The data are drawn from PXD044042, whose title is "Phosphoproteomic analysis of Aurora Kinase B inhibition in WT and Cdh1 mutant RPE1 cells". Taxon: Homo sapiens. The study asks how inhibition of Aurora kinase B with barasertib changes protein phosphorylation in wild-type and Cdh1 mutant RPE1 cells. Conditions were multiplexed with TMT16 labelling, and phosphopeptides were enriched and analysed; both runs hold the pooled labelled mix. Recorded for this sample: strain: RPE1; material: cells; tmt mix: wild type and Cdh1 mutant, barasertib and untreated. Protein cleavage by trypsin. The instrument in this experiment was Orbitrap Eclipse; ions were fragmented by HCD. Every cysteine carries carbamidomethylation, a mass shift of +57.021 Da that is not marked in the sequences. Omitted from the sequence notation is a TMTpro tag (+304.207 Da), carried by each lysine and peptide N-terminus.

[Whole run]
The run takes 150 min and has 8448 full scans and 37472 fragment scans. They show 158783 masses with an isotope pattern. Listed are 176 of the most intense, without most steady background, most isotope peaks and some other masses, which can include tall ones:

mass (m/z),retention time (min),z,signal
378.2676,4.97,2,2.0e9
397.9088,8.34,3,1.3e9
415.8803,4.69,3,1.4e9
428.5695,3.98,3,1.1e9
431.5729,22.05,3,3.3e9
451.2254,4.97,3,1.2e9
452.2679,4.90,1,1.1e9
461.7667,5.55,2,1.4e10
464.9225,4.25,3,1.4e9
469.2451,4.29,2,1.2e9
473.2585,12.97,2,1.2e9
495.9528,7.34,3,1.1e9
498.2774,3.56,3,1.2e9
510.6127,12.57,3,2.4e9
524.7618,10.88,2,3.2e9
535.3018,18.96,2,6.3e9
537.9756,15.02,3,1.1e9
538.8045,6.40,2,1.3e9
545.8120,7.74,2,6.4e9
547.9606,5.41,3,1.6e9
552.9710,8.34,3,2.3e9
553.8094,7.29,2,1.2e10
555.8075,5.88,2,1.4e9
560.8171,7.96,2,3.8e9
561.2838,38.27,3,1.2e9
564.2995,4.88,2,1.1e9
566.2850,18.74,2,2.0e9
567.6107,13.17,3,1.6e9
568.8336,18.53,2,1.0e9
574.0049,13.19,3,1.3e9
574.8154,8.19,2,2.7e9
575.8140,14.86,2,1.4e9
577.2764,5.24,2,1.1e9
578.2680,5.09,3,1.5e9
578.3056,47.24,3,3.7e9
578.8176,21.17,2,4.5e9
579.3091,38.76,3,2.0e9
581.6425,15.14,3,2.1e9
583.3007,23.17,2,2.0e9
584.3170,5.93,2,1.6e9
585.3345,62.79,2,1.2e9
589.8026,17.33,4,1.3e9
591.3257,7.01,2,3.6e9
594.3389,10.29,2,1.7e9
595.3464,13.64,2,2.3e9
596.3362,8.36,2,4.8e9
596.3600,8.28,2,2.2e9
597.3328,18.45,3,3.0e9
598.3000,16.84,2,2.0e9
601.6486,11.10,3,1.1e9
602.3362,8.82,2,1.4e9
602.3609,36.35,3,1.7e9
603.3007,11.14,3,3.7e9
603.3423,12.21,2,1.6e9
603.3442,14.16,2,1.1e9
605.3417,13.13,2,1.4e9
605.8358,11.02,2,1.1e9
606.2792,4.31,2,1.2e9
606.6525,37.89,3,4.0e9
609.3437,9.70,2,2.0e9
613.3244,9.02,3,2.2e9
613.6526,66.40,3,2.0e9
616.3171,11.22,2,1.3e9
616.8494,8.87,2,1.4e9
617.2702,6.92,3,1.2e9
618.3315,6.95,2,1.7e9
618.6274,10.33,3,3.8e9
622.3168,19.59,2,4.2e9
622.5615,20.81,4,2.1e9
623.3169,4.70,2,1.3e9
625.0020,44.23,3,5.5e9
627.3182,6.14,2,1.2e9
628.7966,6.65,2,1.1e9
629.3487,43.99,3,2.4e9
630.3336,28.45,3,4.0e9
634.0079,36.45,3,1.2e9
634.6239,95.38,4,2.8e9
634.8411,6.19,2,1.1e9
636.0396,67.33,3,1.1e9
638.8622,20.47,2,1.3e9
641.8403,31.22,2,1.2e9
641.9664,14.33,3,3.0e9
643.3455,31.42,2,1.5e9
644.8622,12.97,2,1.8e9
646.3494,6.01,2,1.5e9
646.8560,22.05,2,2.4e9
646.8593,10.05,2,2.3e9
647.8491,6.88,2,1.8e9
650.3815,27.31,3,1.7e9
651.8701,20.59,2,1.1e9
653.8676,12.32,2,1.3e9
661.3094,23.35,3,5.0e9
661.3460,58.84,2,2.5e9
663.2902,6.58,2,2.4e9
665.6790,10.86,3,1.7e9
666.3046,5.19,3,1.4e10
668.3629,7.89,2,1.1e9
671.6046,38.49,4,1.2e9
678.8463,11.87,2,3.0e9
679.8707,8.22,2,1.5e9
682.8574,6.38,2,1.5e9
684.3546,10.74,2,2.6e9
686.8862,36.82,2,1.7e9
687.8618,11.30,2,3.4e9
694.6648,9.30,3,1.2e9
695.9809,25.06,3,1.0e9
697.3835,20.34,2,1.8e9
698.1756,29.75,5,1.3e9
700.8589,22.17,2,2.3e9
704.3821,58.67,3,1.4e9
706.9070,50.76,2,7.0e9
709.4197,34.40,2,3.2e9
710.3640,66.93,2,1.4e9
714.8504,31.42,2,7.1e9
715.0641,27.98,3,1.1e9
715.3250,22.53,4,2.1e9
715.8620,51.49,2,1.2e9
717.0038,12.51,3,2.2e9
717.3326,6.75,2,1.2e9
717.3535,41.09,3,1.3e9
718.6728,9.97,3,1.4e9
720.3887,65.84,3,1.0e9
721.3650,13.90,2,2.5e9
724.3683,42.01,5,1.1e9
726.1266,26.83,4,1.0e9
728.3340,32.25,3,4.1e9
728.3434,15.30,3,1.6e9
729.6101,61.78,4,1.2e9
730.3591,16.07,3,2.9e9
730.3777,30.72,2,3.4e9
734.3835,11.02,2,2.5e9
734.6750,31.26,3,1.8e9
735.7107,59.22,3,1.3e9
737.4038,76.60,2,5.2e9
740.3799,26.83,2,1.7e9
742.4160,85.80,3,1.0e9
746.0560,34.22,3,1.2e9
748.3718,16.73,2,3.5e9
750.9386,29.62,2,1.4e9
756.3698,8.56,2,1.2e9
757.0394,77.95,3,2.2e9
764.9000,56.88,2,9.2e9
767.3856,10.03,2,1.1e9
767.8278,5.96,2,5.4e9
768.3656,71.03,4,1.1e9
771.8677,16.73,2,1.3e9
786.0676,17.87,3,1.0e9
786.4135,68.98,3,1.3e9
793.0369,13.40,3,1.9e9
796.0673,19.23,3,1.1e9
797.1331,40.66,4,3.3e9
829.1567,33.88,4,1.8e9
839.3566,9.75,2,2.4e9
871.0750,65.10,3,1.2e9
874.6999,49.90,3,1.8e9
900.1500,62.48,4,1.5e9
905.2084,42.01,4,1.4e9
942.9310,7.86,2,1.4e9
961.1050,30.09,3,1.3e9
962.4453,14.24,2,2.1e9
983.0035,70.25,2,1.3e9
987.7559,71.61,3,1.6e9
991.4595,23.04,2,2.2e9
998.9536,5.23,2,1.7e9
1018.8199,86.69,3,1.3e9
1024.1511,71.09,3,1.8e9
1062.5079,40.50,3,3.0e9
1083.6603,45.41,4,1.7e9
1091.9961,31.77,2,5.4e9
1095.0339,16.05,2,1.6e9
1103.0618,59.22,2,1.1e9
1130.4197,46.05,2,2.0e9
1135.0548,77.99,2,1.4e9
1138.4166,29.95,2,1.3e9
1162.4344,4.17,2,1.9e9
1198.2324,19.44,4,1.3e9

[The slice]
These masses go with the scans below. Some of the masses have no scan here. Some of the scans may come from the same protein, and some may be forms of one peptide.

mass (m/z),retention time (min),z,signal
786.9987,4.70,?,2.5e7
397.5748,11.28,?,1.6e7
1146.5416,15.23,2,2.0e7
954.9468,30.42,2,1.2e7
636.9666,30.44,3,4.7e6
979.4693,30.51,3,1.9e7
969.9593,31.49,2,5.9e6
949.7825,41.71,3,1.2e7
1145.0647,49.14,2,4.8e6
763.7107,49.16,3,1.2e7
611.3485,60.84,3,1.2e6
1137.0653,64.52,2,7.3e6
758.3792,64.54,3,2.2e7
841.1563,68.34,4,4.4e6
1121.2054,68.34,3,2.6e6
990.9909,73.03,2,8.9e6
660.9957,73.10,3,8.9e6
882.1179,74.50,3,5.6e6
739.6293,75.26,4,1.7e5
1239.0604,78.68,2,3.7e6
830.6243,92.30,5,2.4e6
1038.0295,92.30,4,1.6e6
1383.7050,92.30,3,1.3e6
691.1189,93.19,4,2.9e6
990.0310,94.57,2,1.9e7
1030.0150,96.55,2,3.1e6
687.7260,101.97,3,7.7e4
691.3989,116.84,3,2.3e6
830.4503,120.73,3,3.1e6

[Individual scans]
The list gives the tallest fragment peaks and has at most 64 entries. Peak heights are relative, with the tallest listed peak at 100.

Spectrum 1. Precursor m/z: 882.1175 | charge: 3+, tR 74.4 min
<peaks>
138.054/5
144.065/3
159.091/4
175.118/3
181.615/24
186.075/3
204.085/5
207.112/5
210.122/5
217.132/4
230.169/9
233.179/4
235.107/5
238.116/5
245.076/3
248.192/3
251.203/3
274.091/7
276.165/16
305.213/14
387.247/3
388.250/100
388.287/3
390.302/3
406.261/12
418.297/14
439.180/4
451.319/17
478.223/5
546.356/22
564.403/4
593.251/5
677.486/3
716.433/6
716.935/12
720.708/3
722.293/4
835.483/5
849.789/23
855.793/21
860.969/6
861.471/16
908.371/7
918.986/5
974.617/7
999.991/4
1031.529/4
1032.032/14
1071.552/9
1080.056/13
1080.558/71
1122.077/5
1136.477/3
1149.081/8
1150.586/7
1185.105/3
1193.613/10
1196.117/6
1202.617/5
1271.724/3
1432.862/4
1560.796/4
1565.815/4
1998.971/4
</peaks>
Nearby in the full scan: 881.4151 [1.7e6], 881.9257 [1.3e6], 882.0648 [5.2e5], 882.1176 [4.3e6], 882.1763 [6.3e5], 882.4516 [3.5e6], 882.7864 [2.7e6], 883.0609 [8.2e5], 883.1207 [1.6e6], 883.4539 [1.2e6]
What each peak is: [(305.213, "cleaved tag"), (451.319, "y1"), (564.403, "y2"), (677.486, "y3"), (716.433, "y10++"), (860.969, "y12++"), (974.617, "y6"), (1031.529, "y15++"), (1071.552, "y16-NH3++"), (1080.056, "y16++")]
Top hit: T[Phospho]PPEDCEGPFRPAEILK [0.90]
From: Nuclear pore complex protein Nup153 (NUP153, P49790)

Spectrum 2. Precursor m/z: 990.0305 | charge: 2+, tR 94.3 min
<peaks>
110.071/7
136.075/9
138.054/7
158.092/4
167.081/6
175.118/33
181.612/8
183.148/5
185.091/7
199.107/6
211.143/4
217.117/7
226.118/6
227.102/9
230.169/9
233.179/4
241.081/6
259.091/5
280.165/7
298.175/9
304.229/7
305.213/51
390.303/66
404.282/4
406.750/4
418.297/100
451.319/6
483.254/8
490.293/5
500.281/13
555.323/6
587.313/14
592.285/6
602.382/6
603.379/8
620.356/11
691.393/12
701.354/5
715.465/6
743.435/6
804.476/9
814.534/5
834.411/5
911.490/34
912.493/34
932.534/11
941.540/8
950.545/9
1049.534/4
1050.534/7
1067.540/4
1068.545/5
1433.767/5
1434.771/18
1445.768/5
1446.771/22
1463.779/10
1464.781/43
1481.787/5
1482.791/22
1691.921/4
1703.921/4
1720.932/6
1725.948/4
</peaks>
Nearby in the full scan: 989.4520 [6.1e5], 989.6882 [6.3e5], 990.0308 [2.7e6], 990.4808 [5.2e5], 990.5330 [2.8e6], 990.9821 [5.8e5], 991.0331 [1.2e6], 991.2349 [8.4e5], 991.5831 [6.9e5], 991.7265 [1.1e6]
What each peak is: [(158.092, "y1-NH3"), (175.118, "y1"), (280.165, "internal PSI-H2O"), (298.175, "internal PSI"), (305.213, "cleaved tag"), (390.303, "a1"), (418.297, "b1"), (483.254, "y4-NH3"), (500.281, "y4"), (587.313, "y5"), (602.382, "b3"), (701.354, "y6"), (715.465, "b4"), (814.534, "b5"), (911.490, "y8"), (912.493, "y8 isotope"), (1067.540, "y10-H3PO4"), (1068.545, "y10-H3PO4 isotope"), (1463.779, "y14-H3PO4")]
Top hit: IPSIVSS[Phospho]PLNSPLDR [0.75]; else IPSIVS[Phospho]SPLNSPLDR [0.20]
Same sequence; the site is what is uncertain.
From: Nuclear pore complex protein Nup153 (NUP153, P49790)

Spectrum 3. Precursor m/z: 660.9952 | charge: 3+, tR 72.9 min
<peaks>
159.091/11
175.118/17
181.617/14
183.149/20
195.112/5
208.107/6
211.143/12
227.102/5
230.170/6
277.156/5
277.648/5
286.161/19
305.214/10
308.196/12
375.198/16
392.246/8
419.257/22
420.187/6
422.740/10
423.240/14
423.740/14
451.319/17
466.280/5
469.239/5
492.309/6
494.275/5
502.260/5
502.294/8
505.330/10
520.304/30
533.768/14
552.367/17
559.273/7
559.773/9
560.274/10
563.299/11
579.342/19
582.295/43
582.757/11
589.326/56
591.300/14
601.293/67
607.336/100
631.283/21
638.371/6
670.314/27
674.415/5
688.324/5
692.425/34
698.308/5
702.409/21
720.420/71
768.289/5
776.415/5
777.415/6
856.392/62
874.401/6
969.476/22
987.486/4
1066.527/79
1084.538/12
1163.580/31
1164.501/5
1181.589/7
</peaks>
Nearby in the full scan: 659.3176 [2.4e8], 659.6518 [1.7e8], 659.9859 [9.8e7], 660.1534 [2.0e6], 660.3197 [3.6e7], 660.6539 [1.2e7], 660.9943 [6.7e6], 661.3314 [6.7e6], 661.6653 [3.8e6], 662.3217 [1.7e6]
What each peak is: [(159.091, "imm(W)"), (175.118, "y1"), (183.149, "internal LP-CO"), (195.112, "internal PP"), (211.143, "internal LP"), (227.102, "internal PE"), (305.214, "cleaved tag"), (308.196, "internal LPP"), (375.198, "y3"), (419.257, "b1"), (492.309, "a2"), (494.275, "internal PPLW"), (502.294, "b2-H2O"), (520.304, "b2"), (533.768, "y9-H3PO4++"), (579.342, "a3"), (582.295, "y10-H3PO4++"), (582.757, "y9++"), (589.326, "b3-H2O"), (601.293, "y5"), (607.336, "b3"), (631.283, "y10++"), (670.314, "y6-H3PO4"), (692.425, "a4"), (702.409, "b4-H2O"), (720.420, "b4"), (768.289, "y6"), (856.392, "y7-H3PO4"), (969.476, "y8-H3PO4"), (1066.527, "y9-H3PO4"), (1163.580, "y10-H3PO4"), (1164.501, "y9")]
Top hit: NTSLPPLWS[Phospho]PEAER [0.99]
From: Nuclear pore complex protein Nup153 (NUP153, P49790)

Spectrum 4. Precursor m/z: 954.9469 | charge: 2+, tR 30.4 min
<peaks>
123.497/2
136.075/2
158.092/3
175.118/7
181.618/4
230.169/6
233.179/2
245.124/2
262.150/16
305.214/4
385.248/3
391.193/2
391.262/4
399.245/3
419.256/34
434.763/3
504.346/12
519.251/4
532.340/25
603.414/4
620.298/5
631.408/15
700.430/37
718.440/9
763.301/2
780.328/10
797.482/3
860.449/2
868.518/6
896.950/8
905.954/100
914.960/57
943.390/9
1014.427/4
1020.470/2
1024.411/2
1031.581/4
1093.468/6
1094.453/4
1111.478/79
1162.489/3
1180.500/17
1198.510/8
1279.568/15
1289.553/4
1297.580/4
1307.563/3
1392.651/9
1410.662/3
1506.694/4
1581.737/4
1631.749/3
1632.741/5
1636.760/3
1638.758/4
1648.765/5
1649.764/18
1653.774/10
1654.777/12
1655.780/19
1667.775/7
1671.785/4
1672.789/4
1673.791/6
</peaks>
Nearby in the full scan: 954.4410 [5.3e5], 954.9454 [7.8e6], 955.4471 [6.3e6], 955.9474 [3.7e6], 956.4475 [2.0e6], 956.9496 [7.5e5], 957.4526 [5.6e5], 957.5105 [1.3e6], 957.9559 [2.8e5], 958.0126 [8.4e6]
What each peak is: [(136.075, "imm(Y)"), (158.092, "y1-NH3"), (175.118, "y1"), (245.124, "y2-NH3"), (262.150, "y2"), (305.214, "cleaved tag"), (391.193, "y3"), (391.262, "a1"), (419.256, "b1"), (504.346, "a2"), (519.251, "y4"), (532.340, "b2"), (603.414, "a3"), (620.298, "y5"), (631.408, "b3"), (700.430, "b4-H3PO4"), (763.301, "y6-NH3"), (780.328, "y6"), (797.482, "b5-H3PO4"), (868.518, "b6-H3PO4"), (905.954, "precursor-H3PO4++"), (943.390, "y7"), (1014.427, "y8"), (1031.581, "b7-H3PO4"), (1093.468, "y9-H2O"), (1094.453, "y9-NH3"), (1111.478, "y9"), (1180.500, "y10-H3PO4"), (1279.568, "y11-H3PO4"), (1392.651, "y12-H3PO4")]
Top hit: NLVS[Phospho]PAYCTQESR [0.99]
From: Gamma-taxilin (TXLNG, Q9NUQ3)

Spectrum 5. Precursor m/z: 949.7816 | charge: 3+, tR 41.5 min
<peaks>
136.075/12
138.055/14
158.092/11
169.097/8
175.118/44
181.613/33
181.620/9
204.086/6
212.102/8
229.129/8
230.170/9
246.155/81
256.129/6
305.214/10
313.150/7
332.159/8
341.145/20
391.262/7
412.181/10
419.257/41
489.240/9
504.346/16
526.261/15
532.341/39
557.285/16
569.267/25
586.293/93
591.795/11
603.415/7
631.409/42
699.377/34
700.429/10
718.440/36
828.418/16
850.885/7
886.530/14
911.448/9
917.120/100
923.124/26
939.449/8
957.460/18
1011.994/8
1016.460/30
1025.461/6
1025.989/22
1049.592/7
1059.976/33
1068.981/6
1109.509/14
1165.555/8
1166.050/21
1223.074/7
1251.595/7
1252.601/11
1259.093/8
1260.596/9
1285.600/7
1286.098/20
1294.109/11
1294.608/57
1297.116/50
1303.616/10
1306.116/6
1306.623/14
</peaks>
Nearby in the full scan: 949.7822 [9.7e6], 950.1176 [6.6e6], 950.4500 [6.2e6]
Compared with scan 4, the neutral mass is about 938.44 Da heavier. The peaks in common include that scan's b1, b2, b3 and y1.
What each peak is: [(136.075, "imm(Y)"), (158.092, "y1-NH3"), (169.097, "internal PA"), (175.118, "y1"), (212.102, "internal PGG"), (229.129, "y2-NH3"), (246.155, "y2"), (256.129, "internal SPA"), (305.214, "cleaved tag"), (332.159, "internal PAY"), (341.145, "internal PGGE"), (391.262, "a1"), (412.181, "internal PGGEA"), (419.257, "b1"), (489.240, "y5"), (504.346, "a2"), (532.341, "b2"), (557.285, "y10++"), (569.267, "y6-NH3"), (586.293, "y6"), (591.795, "y11-H3PO4++"), (603.415, "a3"), (631.409, "b3"), (699.377, "y7"), (700.429, "b4-H2O"), (718.440, "b4"), (828.418, "y8"), (850.885, "y15-H3PO4++"), (886.530, "b6"), (917.120, "precursor-H3PO4+++"), (939.449, "y9-H2O"), (957.460, "y9"), (1016.460, "y18-H3PO4++"), (1025.989, "b15-H3PO4++"), (1049.592, "b7"), (1059.976, "y19-H3PO4++"), (1109.509, "y20-H3PO4++"), (1166.050, "y21-H3PO4++"), (1252.601, "b20-H3PO4++")]
Top hit: NLVSPAYCTQES[Phospho]REEIPGGEAR [0.90]; else NLVSPAYCT[Phospho]QESREEIPGGEAR [0.05]
Same sequence; the site is what is uncertain.
From: Gamma-taxilin (TXLNG, Q9NUQ3)

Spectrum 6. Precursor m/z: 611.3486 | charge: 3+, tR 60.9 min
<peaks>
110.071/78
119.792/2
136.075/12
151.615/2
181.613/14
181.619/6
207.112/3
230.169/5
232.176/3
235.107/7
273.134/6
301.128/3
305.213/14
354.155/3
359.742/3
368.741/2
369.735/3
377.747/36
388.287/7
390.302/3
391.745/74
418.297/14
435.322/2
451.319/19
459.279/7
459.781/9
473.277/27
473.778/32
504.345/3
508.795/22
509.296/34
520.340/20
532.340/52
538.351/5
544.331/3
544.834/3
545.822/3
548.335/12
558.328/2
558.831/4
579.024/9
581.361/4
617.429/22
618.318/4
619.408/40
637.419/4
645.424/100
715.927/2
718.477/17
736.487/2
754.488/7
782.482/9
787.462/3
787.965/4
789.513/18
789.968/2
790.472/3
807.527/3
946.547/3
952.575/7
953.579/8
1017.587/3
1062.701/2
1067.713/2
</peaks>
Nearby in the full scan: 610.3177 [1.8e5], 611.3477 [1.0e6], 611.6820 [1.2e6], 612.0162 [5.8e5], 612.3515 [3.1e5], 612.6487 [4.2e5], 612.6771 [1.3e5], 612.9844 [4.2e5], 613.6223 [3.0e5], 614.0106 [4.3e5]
What each peak is: [(110.071, "imm(H)"), (136.075, "imm(Y)"), (207.112, "internal YA-CO"), (235.107, "internal YA"), (273.134, "internal HY-CO"), (301.128, "internal HY"), (305.213, "cleaved tag"), (359.742, "y4-H3PO4++"), (390.302, "a1"), (391.745, "b4++"), (418.297, "b1"), (451.319, "y1"), (473.277, "b5++"), (504.345, "a2"), (508.795, "b6++"), (520.340, "y2-H3PO4"), (532.340, "b2"), (558.328, "b7++"), (617.429, "a3"), (618.318, "y2"), (619.408, "y3-H3PO4"), (645.424, "b3"), (718.477, "y4-H3PO4"), (754.488, "a4"), (782.482, "b4"), (789.513, "y5-H3PO4"), (952.575, "y6-H3PO4"), (953.579, "y6-H3PO4 isotope")]
Top hit: LNLHYAVVS[Phospho]K [0.99]
From: Glutamine--tRNA ligase (QARS1, P47897)

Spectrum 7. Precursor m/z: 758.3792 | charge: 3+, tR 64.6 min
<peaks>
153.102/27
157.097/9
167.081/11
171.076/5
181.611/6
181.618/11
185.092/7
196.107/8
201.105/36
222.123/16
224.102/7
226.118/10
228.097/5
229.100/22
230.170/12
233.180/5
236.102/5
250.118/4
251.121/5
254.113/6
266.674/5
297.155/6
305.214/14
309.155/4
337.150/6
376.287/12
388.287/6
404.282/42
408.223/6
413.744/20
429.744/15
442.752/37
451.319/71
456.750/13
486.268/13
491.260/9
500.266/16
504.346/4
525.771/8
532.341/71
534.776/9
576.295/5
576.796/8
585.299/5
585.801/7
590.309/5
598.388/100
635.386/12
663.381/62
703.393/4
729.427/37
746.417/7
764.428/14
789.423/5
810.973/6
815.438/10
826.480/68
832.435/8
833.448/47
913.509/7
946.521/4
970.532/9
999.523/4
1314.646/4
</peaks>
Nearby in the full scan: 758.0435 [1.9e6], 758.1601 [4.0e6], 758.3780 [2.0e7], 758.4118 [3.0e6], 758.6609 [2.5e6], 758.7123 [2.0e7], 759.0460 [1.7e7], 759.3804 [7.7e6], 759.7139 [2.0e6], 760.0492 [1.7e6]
What each peak is: [(157.097, "internal PS-CO"), (167.081, "internal PS-H2O"), (185.092, "internal PS"), (201.105, "internal PM-CO"), (229.100, "internal PM"), (305.214, "cleaved tag"), (376.287, "a1"), (404.282, "b1"), (413.744, "y4++"), (451.319, "y1"), (504.346, "a2"), (532.341, "b2"), (598.388, "y2"), (635.386, "a3"), (663.381, "b3"), (729.427, "y3"), (746.417, "b4-H2O"), (764.428, "b4"), (826.480, "y4"), (833.448, "b5-H3PO4"), (913.509, "y5"), (970.532, "y6")]
Top hit: VQMTS[Phospho]PSSTGSPMFK [0.90]
From: Nuclear pore complex protein Nup153 (NUP153, P49790)

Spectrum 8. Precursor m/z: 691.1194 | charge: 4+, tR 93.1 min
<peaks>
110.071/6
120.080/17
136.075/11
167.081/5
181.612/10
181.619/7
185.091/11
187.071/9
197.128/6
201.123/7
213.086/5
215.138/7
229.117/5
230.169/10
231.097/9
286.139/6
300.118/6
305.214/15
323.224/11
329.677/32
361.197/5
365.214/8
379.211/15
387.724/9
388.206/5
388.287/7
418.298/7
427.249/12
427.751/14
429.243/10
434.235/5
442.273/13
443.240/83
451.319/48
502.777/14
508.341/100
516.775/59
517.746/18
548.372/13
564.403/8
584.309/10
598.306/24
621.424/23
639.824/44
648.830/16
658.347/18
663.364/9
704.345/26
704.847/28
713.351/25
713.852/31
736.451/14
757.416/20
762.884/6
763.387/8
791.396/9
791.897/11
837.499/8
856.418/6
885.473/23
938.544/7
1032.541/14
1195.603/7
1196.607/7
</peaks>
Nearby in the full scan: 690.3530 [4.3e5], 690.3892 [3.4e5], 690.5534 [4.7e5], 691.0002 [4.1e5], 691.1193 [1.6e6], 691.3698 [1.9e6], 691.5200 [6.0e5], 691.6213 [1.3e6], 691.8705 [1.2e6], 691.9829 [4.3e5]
What each peak is: [(110.071, "imm(H)"), (120.080, "imm(F)"), (136.075, "imm(Y)"), (187.071, "internal GE"), (197.128, "internal IT-H2O"), (201.123, "internal EV-CO"), (213.086, "internal TE-H2O"), (215.138, "internal IT"), (229.117, "internal EV"), (231.097, "internal TE"), (286.139, "internal EVG"), (305.214, "cleaved tag"), (329.677, "b3++"), (379.211, "b4++"), (434.235, "b5-H2O++"), (442.273, "b1"), (443.240, "b5++"), (451.319, "y1"), (508.341, "y2"), (516.775, "b6++"), (598.306, "b7++"), (621.424, "y3"), (639.824, "b8-H2O++"), (648.830, "b8++"), (658.347, "b3"), (704.345, "b9-H2O++"), (704.847, "b9-H2O++ isotope"), (713.351, "b9++"), (713.852, "b9++ isotope"), (736.451, "y4"), (757.416, "b4"), (762.884, "b10++"), (763.387, "b10++ isotope"), (791.396, "b11++"), (791.897, "b11++ isotope"), (837.499, "y5"), (885.473, "b5"), (938.544, "y6"), (1032.541, "b6"), (1195.603, "b7"), (1196.607, "b7 isotope")]
Top hit: HTDVQFYTEVGEITTDLGK [0.99]
From: FACT complex subunit SPT16 (SUPT16H, Q9Y5B9)

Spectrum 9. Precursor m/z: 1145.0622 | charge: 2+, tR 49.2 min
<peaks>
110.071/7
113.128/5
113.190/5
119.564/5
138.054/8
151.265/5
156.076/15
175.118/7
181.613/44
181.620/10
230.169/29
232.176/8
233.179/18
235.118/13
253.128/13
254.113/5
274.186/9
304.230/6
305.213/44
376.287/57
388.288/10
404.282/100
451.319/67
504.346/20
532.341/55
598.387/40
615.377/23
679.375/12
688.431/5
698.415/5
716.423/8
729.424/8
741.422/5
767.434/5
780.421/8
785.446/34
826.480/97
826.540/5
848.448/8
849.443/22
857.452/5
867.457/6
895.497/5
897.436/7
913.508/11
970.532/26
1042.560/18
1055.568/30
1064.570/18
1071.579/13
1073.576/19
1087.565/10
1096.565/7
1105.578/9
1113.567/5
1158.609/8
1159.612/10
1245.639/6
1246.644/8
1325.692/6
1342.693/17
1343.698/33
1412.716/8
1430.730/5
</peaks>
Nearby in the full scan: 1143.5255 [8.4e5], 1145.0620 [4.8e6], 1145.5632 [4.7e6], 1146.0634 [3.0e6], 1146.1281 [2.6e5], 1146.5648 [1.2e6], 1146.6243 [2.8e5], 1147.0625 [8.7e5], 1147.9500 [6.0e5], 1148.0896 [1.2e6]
Relative to scan 7, the neutral mass is about 15.99 Da heavier. Shared peaks include that scan's b1, b2, y1, y2, y3, y4, y5 and y6. Shifted by that mass: scan 7's b3 to 679.375, b4 to 780.421.
What each peak is: [(305.213, "cleaved tag"), (376.287, "a1"), (404.282, "b1"), (451.319, "y1"), (504.346, "a2"), (532.341, "b2"), (598.387, "y2"), (615.377, "b3-CH4SO"), (679.375, "b3"), (716.423, "b4-CH4SO"), (729.424, "y3"), (780.421, "b4"), (826.480, "y4"), (849.443, "b5-H3PO4"), (895.497, "y5-H2O"), (913.508, "y5"), (970.532, "y6"), (1071.579, "y7"), (1158.609, "y8"), (1159.612, "y8 isotope"), (1245.639, "y9"), (1246.644, "y9 isotope"), (1342.693, "y10")]
Top hit: VQM[Oxidation]TS[Phospho]PSSTGSPMFK [0.98]
From: Nuclear pore complex protein Nup153 (NUP153, P49790)

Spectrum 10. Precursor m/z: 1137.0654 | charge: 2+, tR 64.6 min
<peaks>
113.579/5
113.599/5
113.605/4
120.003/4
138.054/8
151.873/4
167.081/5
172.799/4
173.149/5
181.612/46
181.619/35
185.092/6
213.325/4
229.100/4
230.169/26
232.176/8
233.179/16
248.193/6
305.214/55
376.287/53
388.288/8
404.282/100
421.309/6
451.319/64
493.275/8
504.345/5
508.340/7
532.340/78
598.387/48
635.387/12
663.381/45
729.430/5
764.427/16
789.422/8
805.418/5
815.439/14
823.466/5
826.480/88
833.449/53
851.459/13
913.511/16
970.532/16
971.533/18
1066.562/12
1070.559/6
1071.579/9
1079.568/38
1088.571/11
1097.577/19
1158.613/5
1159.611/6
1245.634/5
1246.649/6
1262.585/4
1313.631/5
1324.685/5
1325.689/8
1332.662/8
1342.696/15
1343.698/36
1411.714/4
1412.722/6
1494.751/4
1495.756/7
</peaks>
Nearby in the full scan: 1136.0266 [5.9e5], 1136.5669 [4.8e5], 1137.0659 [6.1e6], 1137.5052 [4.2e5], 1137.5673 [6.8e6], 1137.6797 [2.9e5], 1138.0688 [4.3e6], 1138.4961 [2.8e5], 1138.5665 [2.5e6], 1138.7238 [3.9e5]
Same neutral mass as scan 7, at another charge and at about the same time. The peaks in common include scan 7's b3, b4, y1, y2, y3, y4, y5 and y6.
What each peak is: [(167.081, "internal PS-H2O"), (185.092, "internal PS"), (229.100, "internal PM"), (305.214, "cleaved tag"), (376.287, "a1"), (404.282, "b1"), (451.319, "y1"), (504.345, "a2"), (532.340, "b2"), (598.387, "y2"), (635.387, "a3"), (663.381, "b3"), (729.430, "y3"), (764.427, "b4"), (826.480, "y4"), (833.449, "b5-H3PO4"), (913.511, "y5"), (970.532, "y6"), (971.533, "y6 isotope"), (1071.579, "y7"), (1158.613, "y8"), (1159.611, "y8 isotope"), (1245.634, "y9"), (1324.685, "y10-H2O"), (1342.696, "y10"), (1411.714, "y11-H3PO4"), (1412.722, "y11-H3PO4 isotope")]
Top hit: VQMTS[Phospho]PSSTGSPMFK [0.95]; else VQMTSPS[Phospho]STGSPMFK [0.05]
Same sequence; the site is what is uncertain.
From: Nuclear pore complex protein Nup153 (NUP153, P49790)

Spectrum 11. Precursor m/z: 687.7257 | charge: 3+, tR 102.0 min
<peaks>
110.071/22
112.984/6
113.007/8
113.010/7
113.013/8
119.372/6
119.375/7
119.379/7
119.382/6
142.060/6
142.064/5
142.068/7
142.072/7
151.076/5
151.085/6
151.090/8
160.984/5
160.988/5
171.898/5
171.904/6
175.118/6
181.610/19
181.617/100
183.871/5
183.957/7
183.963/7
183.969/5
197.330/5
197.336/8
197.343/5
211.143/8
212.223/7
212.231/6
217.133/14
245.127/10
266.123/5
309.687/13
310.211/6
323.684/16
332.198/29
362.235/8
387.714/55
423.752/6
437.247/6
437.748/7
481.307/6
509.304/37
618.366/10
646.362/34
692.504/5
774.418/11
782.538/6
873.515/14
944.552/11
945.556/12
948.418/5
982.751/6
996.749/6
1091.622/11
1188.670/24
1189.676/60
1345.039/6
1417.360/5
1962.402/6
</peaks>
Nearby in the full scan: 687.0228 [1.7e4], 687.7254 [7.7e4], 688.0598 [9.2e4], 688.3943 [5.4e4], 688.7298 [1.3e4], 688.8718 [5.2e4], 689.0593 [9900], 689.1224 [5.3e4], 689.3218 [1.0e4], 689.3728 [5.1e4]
What each peak is: [(110.071, "imm(H)"), (175.118, "y1"), (310.211, "internal PIV"), (323.684, "b3++"), (332.198, "y5++"), (362.235, "b1"), (387.714, "b4++"), (437.247, "b5++"), (481.307, "a2"), (509.304, "b2"), (618.366, "a3"), (646.362, "b3"), (774.418, "b4"), (873.515, "y7"), (944.552, "y8"), (945.556, "y8 isotope"), (1091.622, "y9")]
Top hit: GFHQVPFAPIVFIER [0.99]
From: Glutamine--tRNA ligase (QARS1, P47897)

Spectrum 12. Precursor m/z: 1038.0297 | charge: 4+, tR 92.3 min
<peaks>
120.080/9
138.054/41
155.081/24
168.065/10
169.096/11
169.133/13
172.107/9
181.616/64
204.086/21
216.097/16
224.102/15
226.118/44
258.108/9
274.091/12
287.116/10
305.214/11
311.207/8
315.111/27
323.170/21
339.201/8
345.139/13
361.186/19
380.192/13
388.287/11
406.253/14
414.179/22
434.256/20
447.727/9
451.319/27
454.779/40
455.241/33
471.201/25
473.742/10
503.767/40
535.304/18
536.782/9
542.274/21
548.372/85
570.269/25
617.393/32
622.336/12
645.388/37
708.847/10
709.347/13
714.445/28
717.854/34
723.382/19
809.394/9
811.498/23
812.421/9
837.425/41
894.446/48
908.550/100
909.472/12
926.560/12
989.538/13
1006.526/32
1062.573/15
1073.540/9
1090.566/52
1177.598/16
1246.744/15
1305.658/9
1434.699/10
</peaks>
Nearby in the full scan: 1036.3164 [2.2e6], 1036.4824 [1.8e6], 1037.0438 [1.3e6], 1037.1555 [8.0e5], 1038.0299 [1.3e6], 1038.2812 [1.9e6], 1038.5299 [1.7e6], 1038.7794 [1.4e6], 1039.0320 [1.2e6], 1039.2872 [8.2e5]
What each peak is: [(120.080, "imm(F)"), (155.081, "internal GP"), (169.096, "internal PA"), (216.097, "internal TN"), (226.118, "internal GPA"), (258.108, "internal QE"), (305.214, "cleaved tag"), (315.111, "internal PGC"), (339.201, "internal PGAL"), (345.139, "internal SQE"), (406.253, "y5-H3PO4++"), (414.179, "internal PGCV"), (434.256, "b1"), (451.319, "y1"), (454.779, "y6-H3PO4++"), (455.241, "y5++"), (471.201, "internal PGCVG"), (503.767, "y6++"), (535.304, "b2"), (548.372, "y2"), (570.269, "internal PGCVGV"), (617.393, "y3-H3PO4"), (622.336, "b3"), (714.445, "y4-H3PO4"), (723.382, "b4"), (811.498, "y5-H3PO4"), (812.421, "y4"), (837.425, "b5"), (894.446, "b6"), (908.550, "y6-H3PO4"), (909.472, "y5"), (1006.526, "y6"), (1062.573, "a8"), (1073.540, "b8-NH3"), (1090.566, "b8"), (1177.598, "b9"), (1246.744, "y10-H3PO4"), (1305.658, "b10"), (1434.699, "b11")]
Top hit: ETSTNGPVSQEAFSVTGPAAPGCVGVPGALPPPS[Phospho]PK [0.90]
From: E3 ubiquitin-protein ligase ZNF598 (ZNF598, Q86UK7)

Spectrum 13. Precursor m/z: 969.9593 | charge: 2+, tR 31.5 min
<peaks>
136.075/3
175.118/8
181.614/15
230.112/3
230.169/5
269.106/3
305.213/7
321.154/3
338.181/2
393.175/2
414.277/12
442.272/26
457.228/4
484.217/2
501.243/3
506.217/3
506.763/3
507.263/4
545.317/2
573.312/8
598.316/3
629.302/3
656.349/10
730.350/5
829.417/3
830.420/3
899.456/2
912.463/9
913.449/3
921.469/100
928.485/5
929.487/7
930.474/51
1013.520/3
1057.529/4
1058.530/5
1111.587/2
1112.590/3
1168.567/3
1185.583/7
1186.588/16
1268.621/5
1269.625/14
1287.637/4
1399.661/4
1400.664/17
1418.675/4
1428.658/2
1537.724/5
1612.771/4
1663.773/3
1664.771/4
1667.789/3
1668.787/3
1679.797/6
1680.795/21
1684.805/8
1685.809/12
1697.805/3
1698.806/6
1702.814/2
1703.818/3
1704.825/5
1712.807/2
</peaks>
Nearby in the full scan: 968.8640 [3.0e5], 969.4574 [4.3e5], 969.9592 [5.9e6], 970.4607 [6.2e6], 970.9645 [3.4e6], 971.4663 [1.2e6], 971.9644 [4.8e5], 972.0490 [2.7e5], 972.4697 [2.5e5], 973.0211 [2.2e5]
What each peak is: [(136.075, "imm(Y)"), (175.118, "y1"), (305.213, "cleaved tag"), (321.154, "y2-NH3"), (338.181, "y2"), (393.175, "internal TQY"), (414.277, "a1"), (442.272, "b1"), (484.217, "y3-NH3"), (501.243, "y3"), (506.763, "b6-H3PO4++"), (507.263, "b6-H3PO4++ isotope"), (545.317, "a2"), (573.312, "b2"), (629.302, "y4"), (656.349, "b3-H3PO4"), (730.350, "y5"), (829.417, "y6"), (830.420, "y6 isotope"), (913.449, "b5-H3PO4"), (928.485, "y7"), (1057.529, "y8"), (1058.530, "y8 isotope"), (1111.587, "b7-H3PO4"), (1112.590, "b7-H3PO4 isotope"), (1168.567, "y9-NH3"), (1185.583, "y9"), (1268.621, "y10-H3PO4"), (1399.661, "y11-H3PO4")]
Top hit: HMT[Phospho]QEVVTQYYR [0.99]
From: Serine/threonine-protein kinase NLK (NLK, Q9UBE8)

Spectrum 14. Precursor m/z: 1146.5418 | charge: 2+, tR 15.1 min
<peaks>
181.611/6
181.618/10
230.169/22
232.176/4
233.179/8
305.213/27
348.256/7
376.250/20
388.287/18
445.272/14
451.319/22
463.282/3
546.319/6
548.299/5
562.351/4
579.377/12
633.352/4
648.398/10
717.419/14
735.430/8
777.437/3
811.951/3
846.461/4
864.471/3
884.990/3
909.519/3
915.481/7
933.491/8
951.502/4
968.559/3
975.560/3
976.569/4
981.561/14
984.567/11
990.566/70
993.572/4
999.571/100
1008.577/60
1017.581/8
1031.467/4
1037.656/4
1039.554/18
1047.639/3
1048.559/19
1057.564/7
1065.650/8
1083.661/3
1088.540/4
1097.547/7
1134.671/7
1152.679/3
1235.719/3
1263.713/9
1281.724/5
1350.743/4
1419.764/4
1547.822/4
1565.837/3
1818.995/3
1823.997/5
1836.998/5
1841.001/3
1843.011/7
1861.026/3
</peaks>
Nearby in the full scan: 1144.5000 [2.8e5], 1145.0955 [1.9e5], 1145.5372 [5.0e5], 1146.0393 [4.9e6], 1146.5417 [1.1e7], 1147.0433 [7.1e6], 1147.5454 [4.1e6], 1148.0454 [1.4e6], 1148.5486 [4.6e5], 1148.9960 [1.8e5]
What each peak is: [(305.213, "cleaved tag"), (348.256, "a1"), (376.250, "b1"), (451.319, "y1"), (548.299, "b3"), (562.351, "y2-H2O"), (909.519, "y5")]
Top hit: AGDTS[Phospho]DQEGHSLEEK selected as M+1 [0.20]; else AGDT[Phospho]SDQEGHSLEEK selected as M+1 [0.15]
Same sequence; the site is what is uncertain.
From: ETS-related transcription factor Elf-4 (ELF4, Q99607), if the peptide is right

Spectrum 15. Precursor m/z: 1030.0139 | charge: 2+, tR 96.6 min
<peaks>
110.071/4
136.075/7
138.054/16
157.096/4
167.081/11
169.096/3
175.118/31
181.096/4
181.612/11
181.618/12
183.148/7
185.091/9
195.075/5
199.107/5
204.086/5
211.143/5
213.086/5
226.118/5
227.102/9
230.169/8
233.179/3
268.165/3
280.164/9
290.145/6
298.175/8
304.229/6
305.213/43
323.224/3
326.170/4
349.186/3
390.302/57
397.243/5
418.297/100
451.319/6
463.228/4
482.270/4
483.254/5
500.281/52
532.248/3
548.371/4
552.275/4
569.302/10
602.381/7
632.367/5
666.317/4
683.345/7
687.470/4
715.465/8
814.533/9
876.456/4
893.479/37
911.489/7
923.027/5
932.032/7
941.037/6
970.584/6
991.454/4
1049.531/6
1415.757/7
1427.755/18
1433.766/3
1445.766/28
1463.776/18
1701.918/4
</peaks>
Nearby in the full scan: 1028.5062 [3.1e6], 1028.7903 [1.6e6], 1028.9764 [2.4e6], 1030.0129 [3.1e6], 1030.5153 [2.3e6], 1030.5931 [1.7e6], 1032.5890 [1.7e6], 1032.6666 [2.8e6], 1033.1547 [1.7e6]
What each peak is: [(157.096, "internal PS-CO"), (167.081, "internal PS-H2O"), (175.118, "y1"), (183.148, "internal PL-CO"), (185.091, "internal PS"), (211.143, "internal PL"), (280.164, "internal PSI-H2O"), (290.145, "y2"), (298.175, "internal PSI"), (305.213, "cleaved tag"), (326.170, "internal PLD"), (390.302, "a1"), (397.243, "internal PSIV"), (418.297, "b1"), (482.270, "y4-H2O"), (483.254, "y4-NH3"), (500.281, "y4"), (569.302, "y5-H3PO4"), (602.381, "b3"), (683.345, "y6-H3PO4"), (687.470, "a4"), (715.465, "b4"), (814.533, "b5"), (893.479, "y8-H3PO4"), (970.584, "b7-H3PO4"), (991.454, "y8")]
Top hit: IPSIVSS[Phospho]PLNS[Phospho]PLDR [0.80]; else IPSIVS[Phospho]SPLNS[Phospho]PLDR [0.15]
Same sequence; the site is what is uncertain.
From: Nuclear pore complex protein Nup153 (NUP153, P49790)

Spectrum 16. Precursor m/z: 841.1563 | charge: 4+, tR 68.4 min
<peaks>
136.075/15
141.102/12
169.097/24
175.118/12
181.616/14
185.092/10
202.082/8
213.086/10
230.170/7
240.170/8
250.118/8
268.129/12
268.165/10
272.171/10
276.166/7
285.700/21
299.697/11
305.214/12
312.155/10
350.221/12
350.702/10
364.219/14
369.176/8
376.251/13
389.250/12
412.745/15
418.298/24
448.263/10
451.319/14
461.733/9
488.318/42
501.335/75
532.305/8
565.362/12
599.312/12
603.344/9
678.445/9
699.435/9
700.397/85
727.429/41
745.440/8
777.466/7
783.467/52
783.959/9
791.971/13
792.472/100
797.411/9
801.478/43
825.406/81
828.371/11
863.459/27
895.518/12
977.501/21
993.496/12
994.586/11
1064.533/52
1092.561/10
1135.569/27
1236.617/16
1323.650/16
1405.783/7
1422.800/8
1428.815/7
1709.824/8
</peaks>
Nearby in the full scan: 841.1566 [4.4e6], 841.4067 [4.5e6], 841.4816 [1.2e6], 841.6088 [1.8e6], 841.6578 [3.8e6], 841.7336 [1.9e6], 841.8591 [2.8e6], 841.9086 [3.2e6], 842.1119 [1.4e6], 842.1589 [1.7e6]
What each peak is: [(136.075, "imm(Y)"), (141.102, "internal PA-CO"), (169.097, "internal PA"), (175.118, "y1"), (185.092, "internal PS"), (202.082, "internal SN"), (213.086, "internal PD"), (268.165, "internal PAV"), (276.166, "y2"), (305.214, "cleaved tag"), (312.155, "internal PDV"), (350.702, "y6++"), (389.250, "y3"), (418.298, "b1"), (488.318, "y4"), (501.335, "b2-H3PO4"), (599.312, "b2"), (603.344, "y5"), (700.397, "y6"), (727.429, "b4-H3PO4"), (797.411, "a4"), (825.406, "b4"), (863.459, "y7"), (895.518, "b6-H3PO4"), (977.501, "y8"), (993.496, "b6"), (994.586, "b7-H3PO4"), (1064.533, "y9"), (1092.561, "b7"), (1135.569, "y10"), (1236.617, "y11"), (1323.650, "y12"), (1709.824, "y16")]
Top hit: IT[Phospho]PEPAVSNTEEPSTTSTASNYPDVLTR [0.99]
From: Nuclear pore complex protein Nup153 (NUP153, P49790)

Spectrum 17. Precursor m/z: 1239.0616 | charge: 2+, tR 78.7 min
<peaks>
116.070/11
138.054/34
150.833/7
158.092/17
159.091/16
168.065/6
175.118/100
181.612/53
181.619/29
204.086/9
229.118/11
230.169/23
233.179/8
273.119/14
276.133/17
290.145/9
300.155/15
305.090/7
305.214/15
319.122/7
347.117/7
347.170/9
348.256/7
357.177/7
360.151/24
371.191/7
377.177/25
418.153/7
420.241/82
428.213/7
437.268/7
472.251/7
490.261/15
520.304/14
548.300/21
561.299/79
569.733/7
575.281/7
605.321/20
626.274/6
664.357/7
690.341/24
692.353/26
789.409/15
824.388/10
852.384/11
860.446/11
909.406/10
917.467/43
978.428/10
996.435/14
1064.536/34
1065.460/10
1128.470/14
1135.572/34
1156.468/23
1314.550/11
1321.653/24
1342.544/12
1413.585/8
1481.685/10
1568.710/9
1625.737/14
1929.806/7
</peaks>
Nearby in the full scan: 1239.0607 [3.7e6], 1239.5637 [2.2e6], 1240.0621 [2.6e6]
What each peak is: [(158.092, "y1-NH3"), (159.091, "imm(W)"), (175.118, "y1"), (229.118, "internal VE"), (273.119, "y2-NH3"), (276.133, "internal AFG"), (290.145, "y2"), (300.155, "internal AVE"), (305.090, "internal GSC"), (305.214, "cleaved tag"), (319.122, "internal CW-CO"), (347.117, "internal CW"), (347.170, "internal AFGA"), (357.177, "internal GAVE"), (360.151, "y3-NH3"), (371.191, "internal AVEA"), (377.177, "y3"), (418.153, "internal CWA"), (420.241, "b1"), (472.251, "y4-H2O"), (490.261, "y4"), (520.304, "a2"), (548.300, "b2"), (561.299, "y5"), (605.321, "b3"), (664.357, "a4"), (690.341, "y6"), (692.353, "b4"), (789.409, "y7"), (824.388, "a5"), (852.384, "b5"), (860.446, "y8"), (909.406, "b6"), (917.467, "y9"), (978.428, "b7-H2O"), (996.435, "b7"), (1064.536, "y10"), (1128.470, "a8"), (1135.572, "y11"), (1156.468, "b8"), (1314.550, "a9"), (1321.653, "y12"), (1342.544, "b9"), (1413.585, "b10"), (1481.685, "y13"), (1568.710, "y14"), (1625.737, "y15"), (1929.806, "y18")]
Top hit: DQGSCGSCWAFGAVEAISDR [0.99]
From: Cathepsin B (CTSB, P07858)

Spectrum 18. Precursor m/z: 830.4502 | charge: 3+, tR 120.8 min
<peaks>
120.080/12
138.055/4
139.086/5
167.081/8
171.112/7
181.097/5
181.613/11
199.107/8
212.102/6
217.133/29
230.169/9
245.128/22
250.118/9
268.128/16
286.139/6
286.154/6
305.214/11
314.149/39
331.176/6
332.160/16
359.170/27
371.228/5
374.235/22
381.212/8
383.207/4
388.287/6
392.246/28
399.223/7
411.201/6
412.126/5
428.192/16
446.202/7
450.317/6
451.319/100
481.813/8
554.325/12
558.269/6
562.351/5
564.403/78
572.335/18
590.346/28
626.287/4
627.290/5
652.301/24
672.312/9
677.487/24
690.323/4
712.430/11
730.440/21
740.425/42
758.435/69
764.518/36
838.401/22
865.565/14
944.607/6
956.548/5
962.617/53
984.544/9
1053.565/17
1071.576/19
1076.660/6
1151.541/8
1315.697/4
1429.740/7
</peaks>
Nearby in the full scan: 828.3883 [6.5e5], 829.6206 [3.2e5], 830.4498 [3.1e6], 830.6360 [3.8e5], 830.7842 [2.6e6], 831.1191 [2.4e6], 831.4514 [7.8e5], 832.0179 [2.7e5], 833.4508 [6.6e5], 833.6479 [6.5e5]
What each peak is: [(120.080, "imm(F)"), (171.112, "internal PT-CO"), (181.097, "internal PT-H2O"), (199.107, "internal PT"), (212.102, "internal NP"), (217.133, "internal PF-CO"), (245.128, "internal PF"), (268.128, "internal PTS-H2O"), (286.139, "internal PTS"), (305.214, "cleaved tag"), (359.170, "internal PFN"), (392.246, "b1"), (399.223, "internal PTSL"), (412.126, "internal PFS[Phospho]"), (451.319, "y1"), (481.813, "y6++"), (562.351, "a3"), (564.403, "y2"), (572.335, "b3-H2O"), (590.346, "b3"), (677.487, "y3"), (730.440, "a5"), (740.425, "b5-H2O"), (758.435, "b5"), (764.518, "y4"), (865.565, "y5"), (944.607, "y6-H2O"), (962.617, "y6"), (984.544, "b7-H2O"), (1071.576, "b8-H3PO4"), (1076.660, "y7"), (1151.541, "b8-H2O"), (1315.697, "b10-H3PO4"), (1429.740, "b11-H3PO4")]
Top hit: SPTPAPFS[Phospho]PFNPTSLIK [0.50]; else SPT[Phospho]PAPFSPFNPTSLIK [0.30]; else S[Phospho]PTPAPFSPFNPTSLIK [0.20]
Same sequence; the site is what is uncertain.
From: ETS-related transcription factor Elf-4 (ELF4, Q99607)

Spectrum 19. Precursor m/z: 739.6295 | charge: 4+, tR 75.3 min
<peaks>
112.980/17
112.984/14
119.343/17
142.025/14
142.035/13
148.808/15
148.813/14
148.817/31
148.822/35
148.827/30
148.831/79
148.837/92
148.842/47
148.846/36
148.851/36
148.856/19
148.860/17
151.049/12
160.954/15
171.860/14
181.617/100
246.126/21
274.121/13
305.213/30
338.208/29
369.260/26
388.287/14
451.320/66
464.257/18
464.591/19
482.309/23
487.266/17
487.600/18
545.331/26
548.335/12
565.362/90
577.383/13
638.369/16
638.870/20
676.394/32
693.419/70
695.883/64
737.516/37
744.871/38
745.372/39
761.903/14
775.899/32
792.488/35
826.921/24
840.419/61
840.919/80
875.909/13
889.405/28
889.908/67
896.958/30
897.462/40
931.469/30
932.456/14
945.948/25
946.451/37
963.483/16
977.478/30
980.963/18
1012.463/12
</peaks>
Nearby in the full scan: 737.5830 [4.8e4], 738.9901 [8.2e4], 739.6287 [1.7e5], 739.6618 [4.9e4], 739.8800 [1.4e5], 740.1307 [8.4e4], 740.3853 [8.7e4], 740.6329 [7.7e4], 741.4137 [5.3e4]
What each peak is: [(305.213, "cleaved tag"), (369.260, "b1++"), (451.320, "y1"), (482.309, "b3++"), (545.331, "b5-H3PO4++"), (548.335, "y2-NH3"), (565.362, "y2"), (638.369, "b6-H3PO4++"), (638.870, "b6-H3PO4++ isotope"), (676.394, "y3-NH3"), (693.419, "y3"), (695.883, "b7-H3PO4++"), (737.516, "b1"), (744.871, "b7++"), (745.372, "b7++ isotope"), (775.899, "b8-H3PO4++"), (792.488, "y4"), (840.419, "b9-H3PO4++"), (840.919, "b9-H3PO4++ isotope"), (889.405, "b9++"), (896.958, "b10-H3PO4++"), (897.462, "b10-H3PO4++ isotope"), (945.948, "b10++"), (946.451, "b10++ isotope")]
Top hit: KPEGS[Phospho]WDCELCLVQNK [0.99]
From: Nuclear pore complex protein Nup153 (NUP153, P49790)

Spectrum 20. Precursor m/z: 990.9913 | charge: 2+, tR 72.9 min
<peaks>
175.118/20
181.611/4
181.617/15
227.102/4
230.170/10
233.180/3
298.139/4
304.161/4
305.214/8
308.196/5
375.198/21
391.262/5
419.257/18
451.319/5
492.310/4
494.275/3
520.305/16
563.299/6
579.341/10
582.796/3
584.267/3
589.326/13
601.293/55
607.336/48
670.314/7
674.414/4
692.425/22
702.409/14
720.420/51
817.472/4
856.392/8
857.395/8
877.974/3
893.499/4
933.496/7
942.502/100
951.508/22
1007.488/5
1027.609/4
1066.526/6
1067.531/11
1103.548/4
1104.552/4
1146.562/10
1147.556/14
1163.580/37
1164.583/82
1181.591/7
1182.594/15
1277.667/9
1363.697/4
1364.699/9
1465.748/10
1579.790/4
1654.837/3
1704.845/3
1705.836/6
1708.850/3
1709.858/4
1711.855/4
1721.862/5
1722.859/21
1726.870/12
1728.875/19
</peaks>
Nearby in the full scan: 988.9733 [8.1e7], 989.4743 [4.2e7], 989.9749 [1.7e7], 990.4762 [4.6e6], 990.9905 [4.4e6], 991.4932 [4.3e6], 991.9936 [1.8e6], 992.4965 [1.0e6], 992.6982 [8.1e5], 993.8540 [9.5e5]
Same neutral mass as scan 3, at another charge and at about the same time. The peaks in common include scan 3's b1, b2, b3, b4, y1, y3 and y5.
What each peak is: [(175.118, "y1"), (227.102, "internal PE"), (298.139, "internal PEA"), (304.161, "y2"), (305.214, "cleaved tag"), (308.196, "internal LPP"), (375.198, "y3"), (391.262, "a1"), (419.257, "b1"), (492.310, "a2"), (494.275, "internal PPLW"), (520.305, "b2"), (579.341, "a3"), (584.267, "y5-NH3"), (589.326, "b3-H2O"), (601.293, "y5"), (607.336, "b3"), (670.314, "y6-H3PO4"), (692.425, "a4"), (702.409, "b4-H2O"), (720.420, "b4"), (817.472, "b5"), (856.392, "y7-H3PO4"), (857.395, "y7-H3PO4 isotope"), (1027.609, "b7"), (1066.526, "y9-H3PO4"), (1163.580, "y10-H3PO4"), (1363.697, "y12-H3PO4")]
Top hit: NTSLPPLWS[Phospho]PEAER [0.99]
From: Nuclear pore complex protein Nup153 (NUP153, P49790)

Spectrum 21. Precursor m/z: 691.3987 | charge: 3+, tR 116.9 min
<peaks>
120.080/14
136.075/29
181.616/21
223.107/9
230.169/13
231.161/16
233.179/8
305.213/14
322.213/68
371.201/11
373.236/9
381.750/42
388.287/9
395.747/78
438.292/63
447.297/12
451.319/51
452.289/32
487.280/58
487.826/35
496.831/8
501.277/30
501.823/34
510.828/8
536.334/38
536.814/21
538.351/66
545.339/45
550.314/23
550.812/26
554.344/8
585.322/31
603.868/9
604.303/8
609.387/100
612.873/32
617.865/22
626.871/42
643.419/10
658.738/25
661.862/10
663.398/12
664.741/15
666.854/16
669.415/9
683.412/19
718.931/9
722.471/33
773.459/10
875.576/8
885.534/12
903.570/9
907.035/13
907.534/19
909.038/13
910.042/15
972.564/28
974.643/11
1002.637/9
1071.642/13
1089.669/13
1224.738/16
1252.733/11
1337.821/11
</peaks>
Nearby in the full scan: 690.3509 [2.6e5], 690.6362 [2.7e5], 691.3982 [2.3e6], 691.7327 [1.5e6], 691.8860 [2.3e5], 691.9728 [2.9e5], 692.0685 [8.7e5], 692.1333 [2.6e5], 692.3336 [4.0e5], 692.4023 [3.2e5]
What each peak is: [(120.080, "imm(F)"), (136.075, "imm(Y)"), (231.161, "b1++"), (305.213, "cleaved tag"), (322.213, "b3-H3PO4++"), (371.201, "b3++"), (395.747, "b4-H3PO4++"), (451.319, "y1"), (452.289, "b5-H3PO4++"), (501.277, "b5++"), (501.823, "b6-H3PO4++"), (538.351, "y2"), (545.339, "b7-H3PO4++"), (550.812, "b6++"), (585.322, "b7-H2O++"), (609.387, "y3"), (626.871, "b8-H3PO4++"), (643.419, "b3-H3PO4"), (658.738, "precursor-H3PO4+++"), (666.854, "b8-H2O++"), (683.412, "b9-H3PO4++"), (718.931, "b10-H3PO4++"), (722.471, "y4"), (885.534, "y5"), (903.570, "b5-H3PO4"), (972.564, "y6"), (1002.637, "b6-H3PO4"), (1071.642, "y7"), (1089.669, "b7-H3PO4"), (1252.733, "b8-H3PO4")]
Top hit: RLS[Phospho]FLVSYIASK [0.99]
From: Glutamine--tRNA ligase (QARS1, P47897)

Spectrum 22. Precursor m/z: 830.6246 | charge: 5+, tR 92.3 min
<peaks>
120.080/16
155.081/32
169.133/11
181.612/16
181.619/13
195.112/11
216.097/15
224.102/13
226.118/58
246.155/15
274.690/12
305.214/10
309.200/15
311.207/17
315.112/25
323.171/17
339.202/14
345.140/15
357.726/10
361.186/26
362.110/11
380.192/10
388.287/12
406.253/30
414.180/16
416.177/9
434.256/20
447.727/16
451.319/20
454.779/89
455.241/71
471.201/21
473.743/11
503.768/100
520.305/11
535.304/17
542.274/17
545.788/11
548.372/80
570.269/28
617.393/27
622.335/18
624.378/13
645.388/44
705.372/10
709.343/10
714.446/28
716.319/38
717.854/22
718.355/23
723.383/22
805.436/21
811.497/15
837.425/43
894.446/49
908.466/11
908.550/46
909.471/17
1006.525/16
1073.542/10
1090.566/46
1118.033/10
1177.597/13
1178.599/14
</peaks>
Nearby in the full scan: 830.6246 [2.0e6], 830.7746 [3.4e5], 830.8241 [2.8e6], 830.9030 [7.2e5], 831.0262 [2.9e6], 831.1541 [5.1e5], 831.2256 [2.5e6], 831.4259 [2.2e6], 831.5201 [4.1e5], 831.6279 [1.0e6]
Same neutral mass as scan 12, at another charge and at about the same time. Recurring here: scan 12's b8, b9, y1, y2, y5, y5++, y6 and y6++.
What each peak is: [(120.080, "imm(F)"), (155.081, "internal GP"), (195.112, "internal PP"), (216.097, "internal TN"), (226.118, "internal GPA"), (274.690, "y2++"), (305.214, "cleaved tag"), (309.200, "y3-H3PO4++"), (315.112, "internal PGC"), (339.202, "internal PGAL"), (345.140, "internal SQE"), (357.726, "y4-H3PO4++"), (362.110, "internal PPS[Phospho]"), (406.253, "y5-H3PO4++"), (414.180, "internal PGCV"), (416.177, "internal SQEA"), (434.256, "b1"), (451.319, "y1"), (454.779, "y6-H3PO4++"), (455.241, "y5++"), (471.201, "internal PGCVG"), (503.768, "y6++"), (535.304, "b2"), (548.372, "y2"), (570.269, "internal PGCVGV"), (617.393, "y3-H3PO4"), (622.335, "b3"), (705.372, "b4-H2O"), (714.446, "y4-H3PO4"), (723.383, "b4"), (811.497, "y5-H3PO4"), (837.425, "b5"), (894.446, "b6"), (908.550, "y6-H3PO4"), (909.471, "y5"), (1006.525, "y6"), (1073.542, "b8-NH3"), (1090.566, "b8"), (1177.597, "b9"), (1178.599, "b9 isotope")]
Top hit: ETSTNGPVSQEAFSVTGPAAPGCVGVPGALPPPS[Phospho]PK [0.90]
From: E3 ubiquitin-protein ligase ZNF598 (ZNF598, Q86UK7)

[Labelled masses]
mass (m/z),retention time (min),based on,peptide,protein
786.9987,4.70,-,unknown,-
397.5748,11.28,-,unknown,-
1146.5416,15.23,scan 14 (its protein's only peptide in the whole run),AGDTS[Phospho]DQEGHSLEEK selected as M+1 (only a guess),"ELF4, if the peptide is right (rests on one peptide)"
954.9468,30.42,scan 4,NLVS[Phospho]PAYCTQESR,TXLNG
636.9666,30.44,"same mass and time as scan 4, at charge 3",NLVS[Phospho]PAYCTQESR,TXLNG
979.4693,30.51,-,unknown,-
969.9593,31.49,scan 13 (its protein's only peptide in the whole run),HMT[Phospho]QEVVTQYYR,NLK (rests on one peptide)
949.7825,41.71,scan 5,NLVSPAYCTQES[Phospho]REEIPGGEAR (site uncertain),TXLNG
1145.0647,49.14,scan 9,VQM[Oxidation]TS[Phospho]PSSTGSPMFK,NUP153
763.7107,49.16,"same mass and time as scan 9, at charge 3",VQM[Oxidation]TS[Phospho]PSSTGSPMFK,NUP153
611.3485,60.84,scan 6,LNLHYAVVS[Phospho]K,QARS1
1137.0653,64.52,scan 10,VQMTS[Phospho]PSSTGSPMFK (site uncertain),NUP153
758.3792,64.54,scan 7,VQMTS[Phospho]PSSTGSPMFK,NUP153
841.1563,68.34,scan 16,IT[Phospho]PEPAVSNTEEPSTTSTASNYPDVLTR,NUP153
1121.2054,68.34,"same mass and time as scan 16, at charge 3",IT[Phospho]PEPAVSNTEEPSTTSTASNYPDVLTR,NUP153
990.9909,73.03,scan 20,NTSLPPLWS[Phospho]PEAER,NUP153
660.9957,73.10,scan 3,NTSLPPLWS[Phospho]PEAER,NUP153
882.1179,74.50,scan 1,T[Phospho]PPEDCEGPFRPAEILK,NUP153
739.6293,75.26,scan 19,KPEGS[Phospho]WDCELCLVQNK,NUP153
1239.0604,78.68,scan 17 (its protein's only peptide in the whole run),DQGSCGSCWAFGAVEAISDR,CTSB (rests on one peptide)
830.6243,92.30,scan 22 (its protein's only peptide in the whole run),ETSTNGPVSQEAFSVTGPAAPGCVGVPGALPPPS[Phospho]PK,ZNF598 (rests on one peptide)
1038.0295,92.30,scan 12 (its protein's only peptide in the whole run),ETSTNGPVSQEAFSVTGPAAPGCVGVPGALPPPS[Phospho]PK,ZNF598 (rests on one peptide)
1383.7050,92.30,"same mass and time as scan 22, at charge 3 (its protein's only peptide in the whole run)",ETSTNGPVSQEAFSVTGPAAPGCVGVPGALPPPS[Phospho]PK,ZNF598 (rests on one peptide)
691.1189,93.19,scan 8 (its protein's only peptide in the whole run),HTDVQFYTEVGEITTDLGK,SUPT16H (rests on one peptide)
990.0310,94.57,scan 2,IPSIVSS[Phospho]PLNSPLDR (site uncertain),NUP153
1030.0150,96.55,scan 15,IPSIVSS[Phospho]PLNS[Phospho]PLDR (site uncertain),NUP153
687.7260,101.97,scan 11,GFHQVPFAPIVFIER,QARS1
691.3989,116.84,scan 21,RLS[Phospho]FLVSYIASK,QARS1
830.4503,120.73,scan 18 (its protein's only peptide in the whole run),SPTPAPFS[Phospho]PFNPTSLIK (site uncertain),ELF4 (rests on one peptide)

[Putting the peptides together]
- Scans 1, 2, 3, 7, 9, 10, 15, 16, 19 and 20: 6 peptides of Nuclear pore complex protein Nup153 (NUP153, P49790). These scans cover residues 101-128, 201-214, 328-342, 512-526, 588-604 and 850-865 of its 1475 residues.
- Scans 4 and 5: 2 peptides of Gamma-taxilin (TXLNG, Q9NUQ3). These scans cover residues 94-115 of its 528 residues.
- Scans 6, 11 and 21: 3 peptides of Glutamine--tRNA ligase (QARS1, P47897). These scans cover residues 68-79, 487-496 and 602-616 of its 775 residues.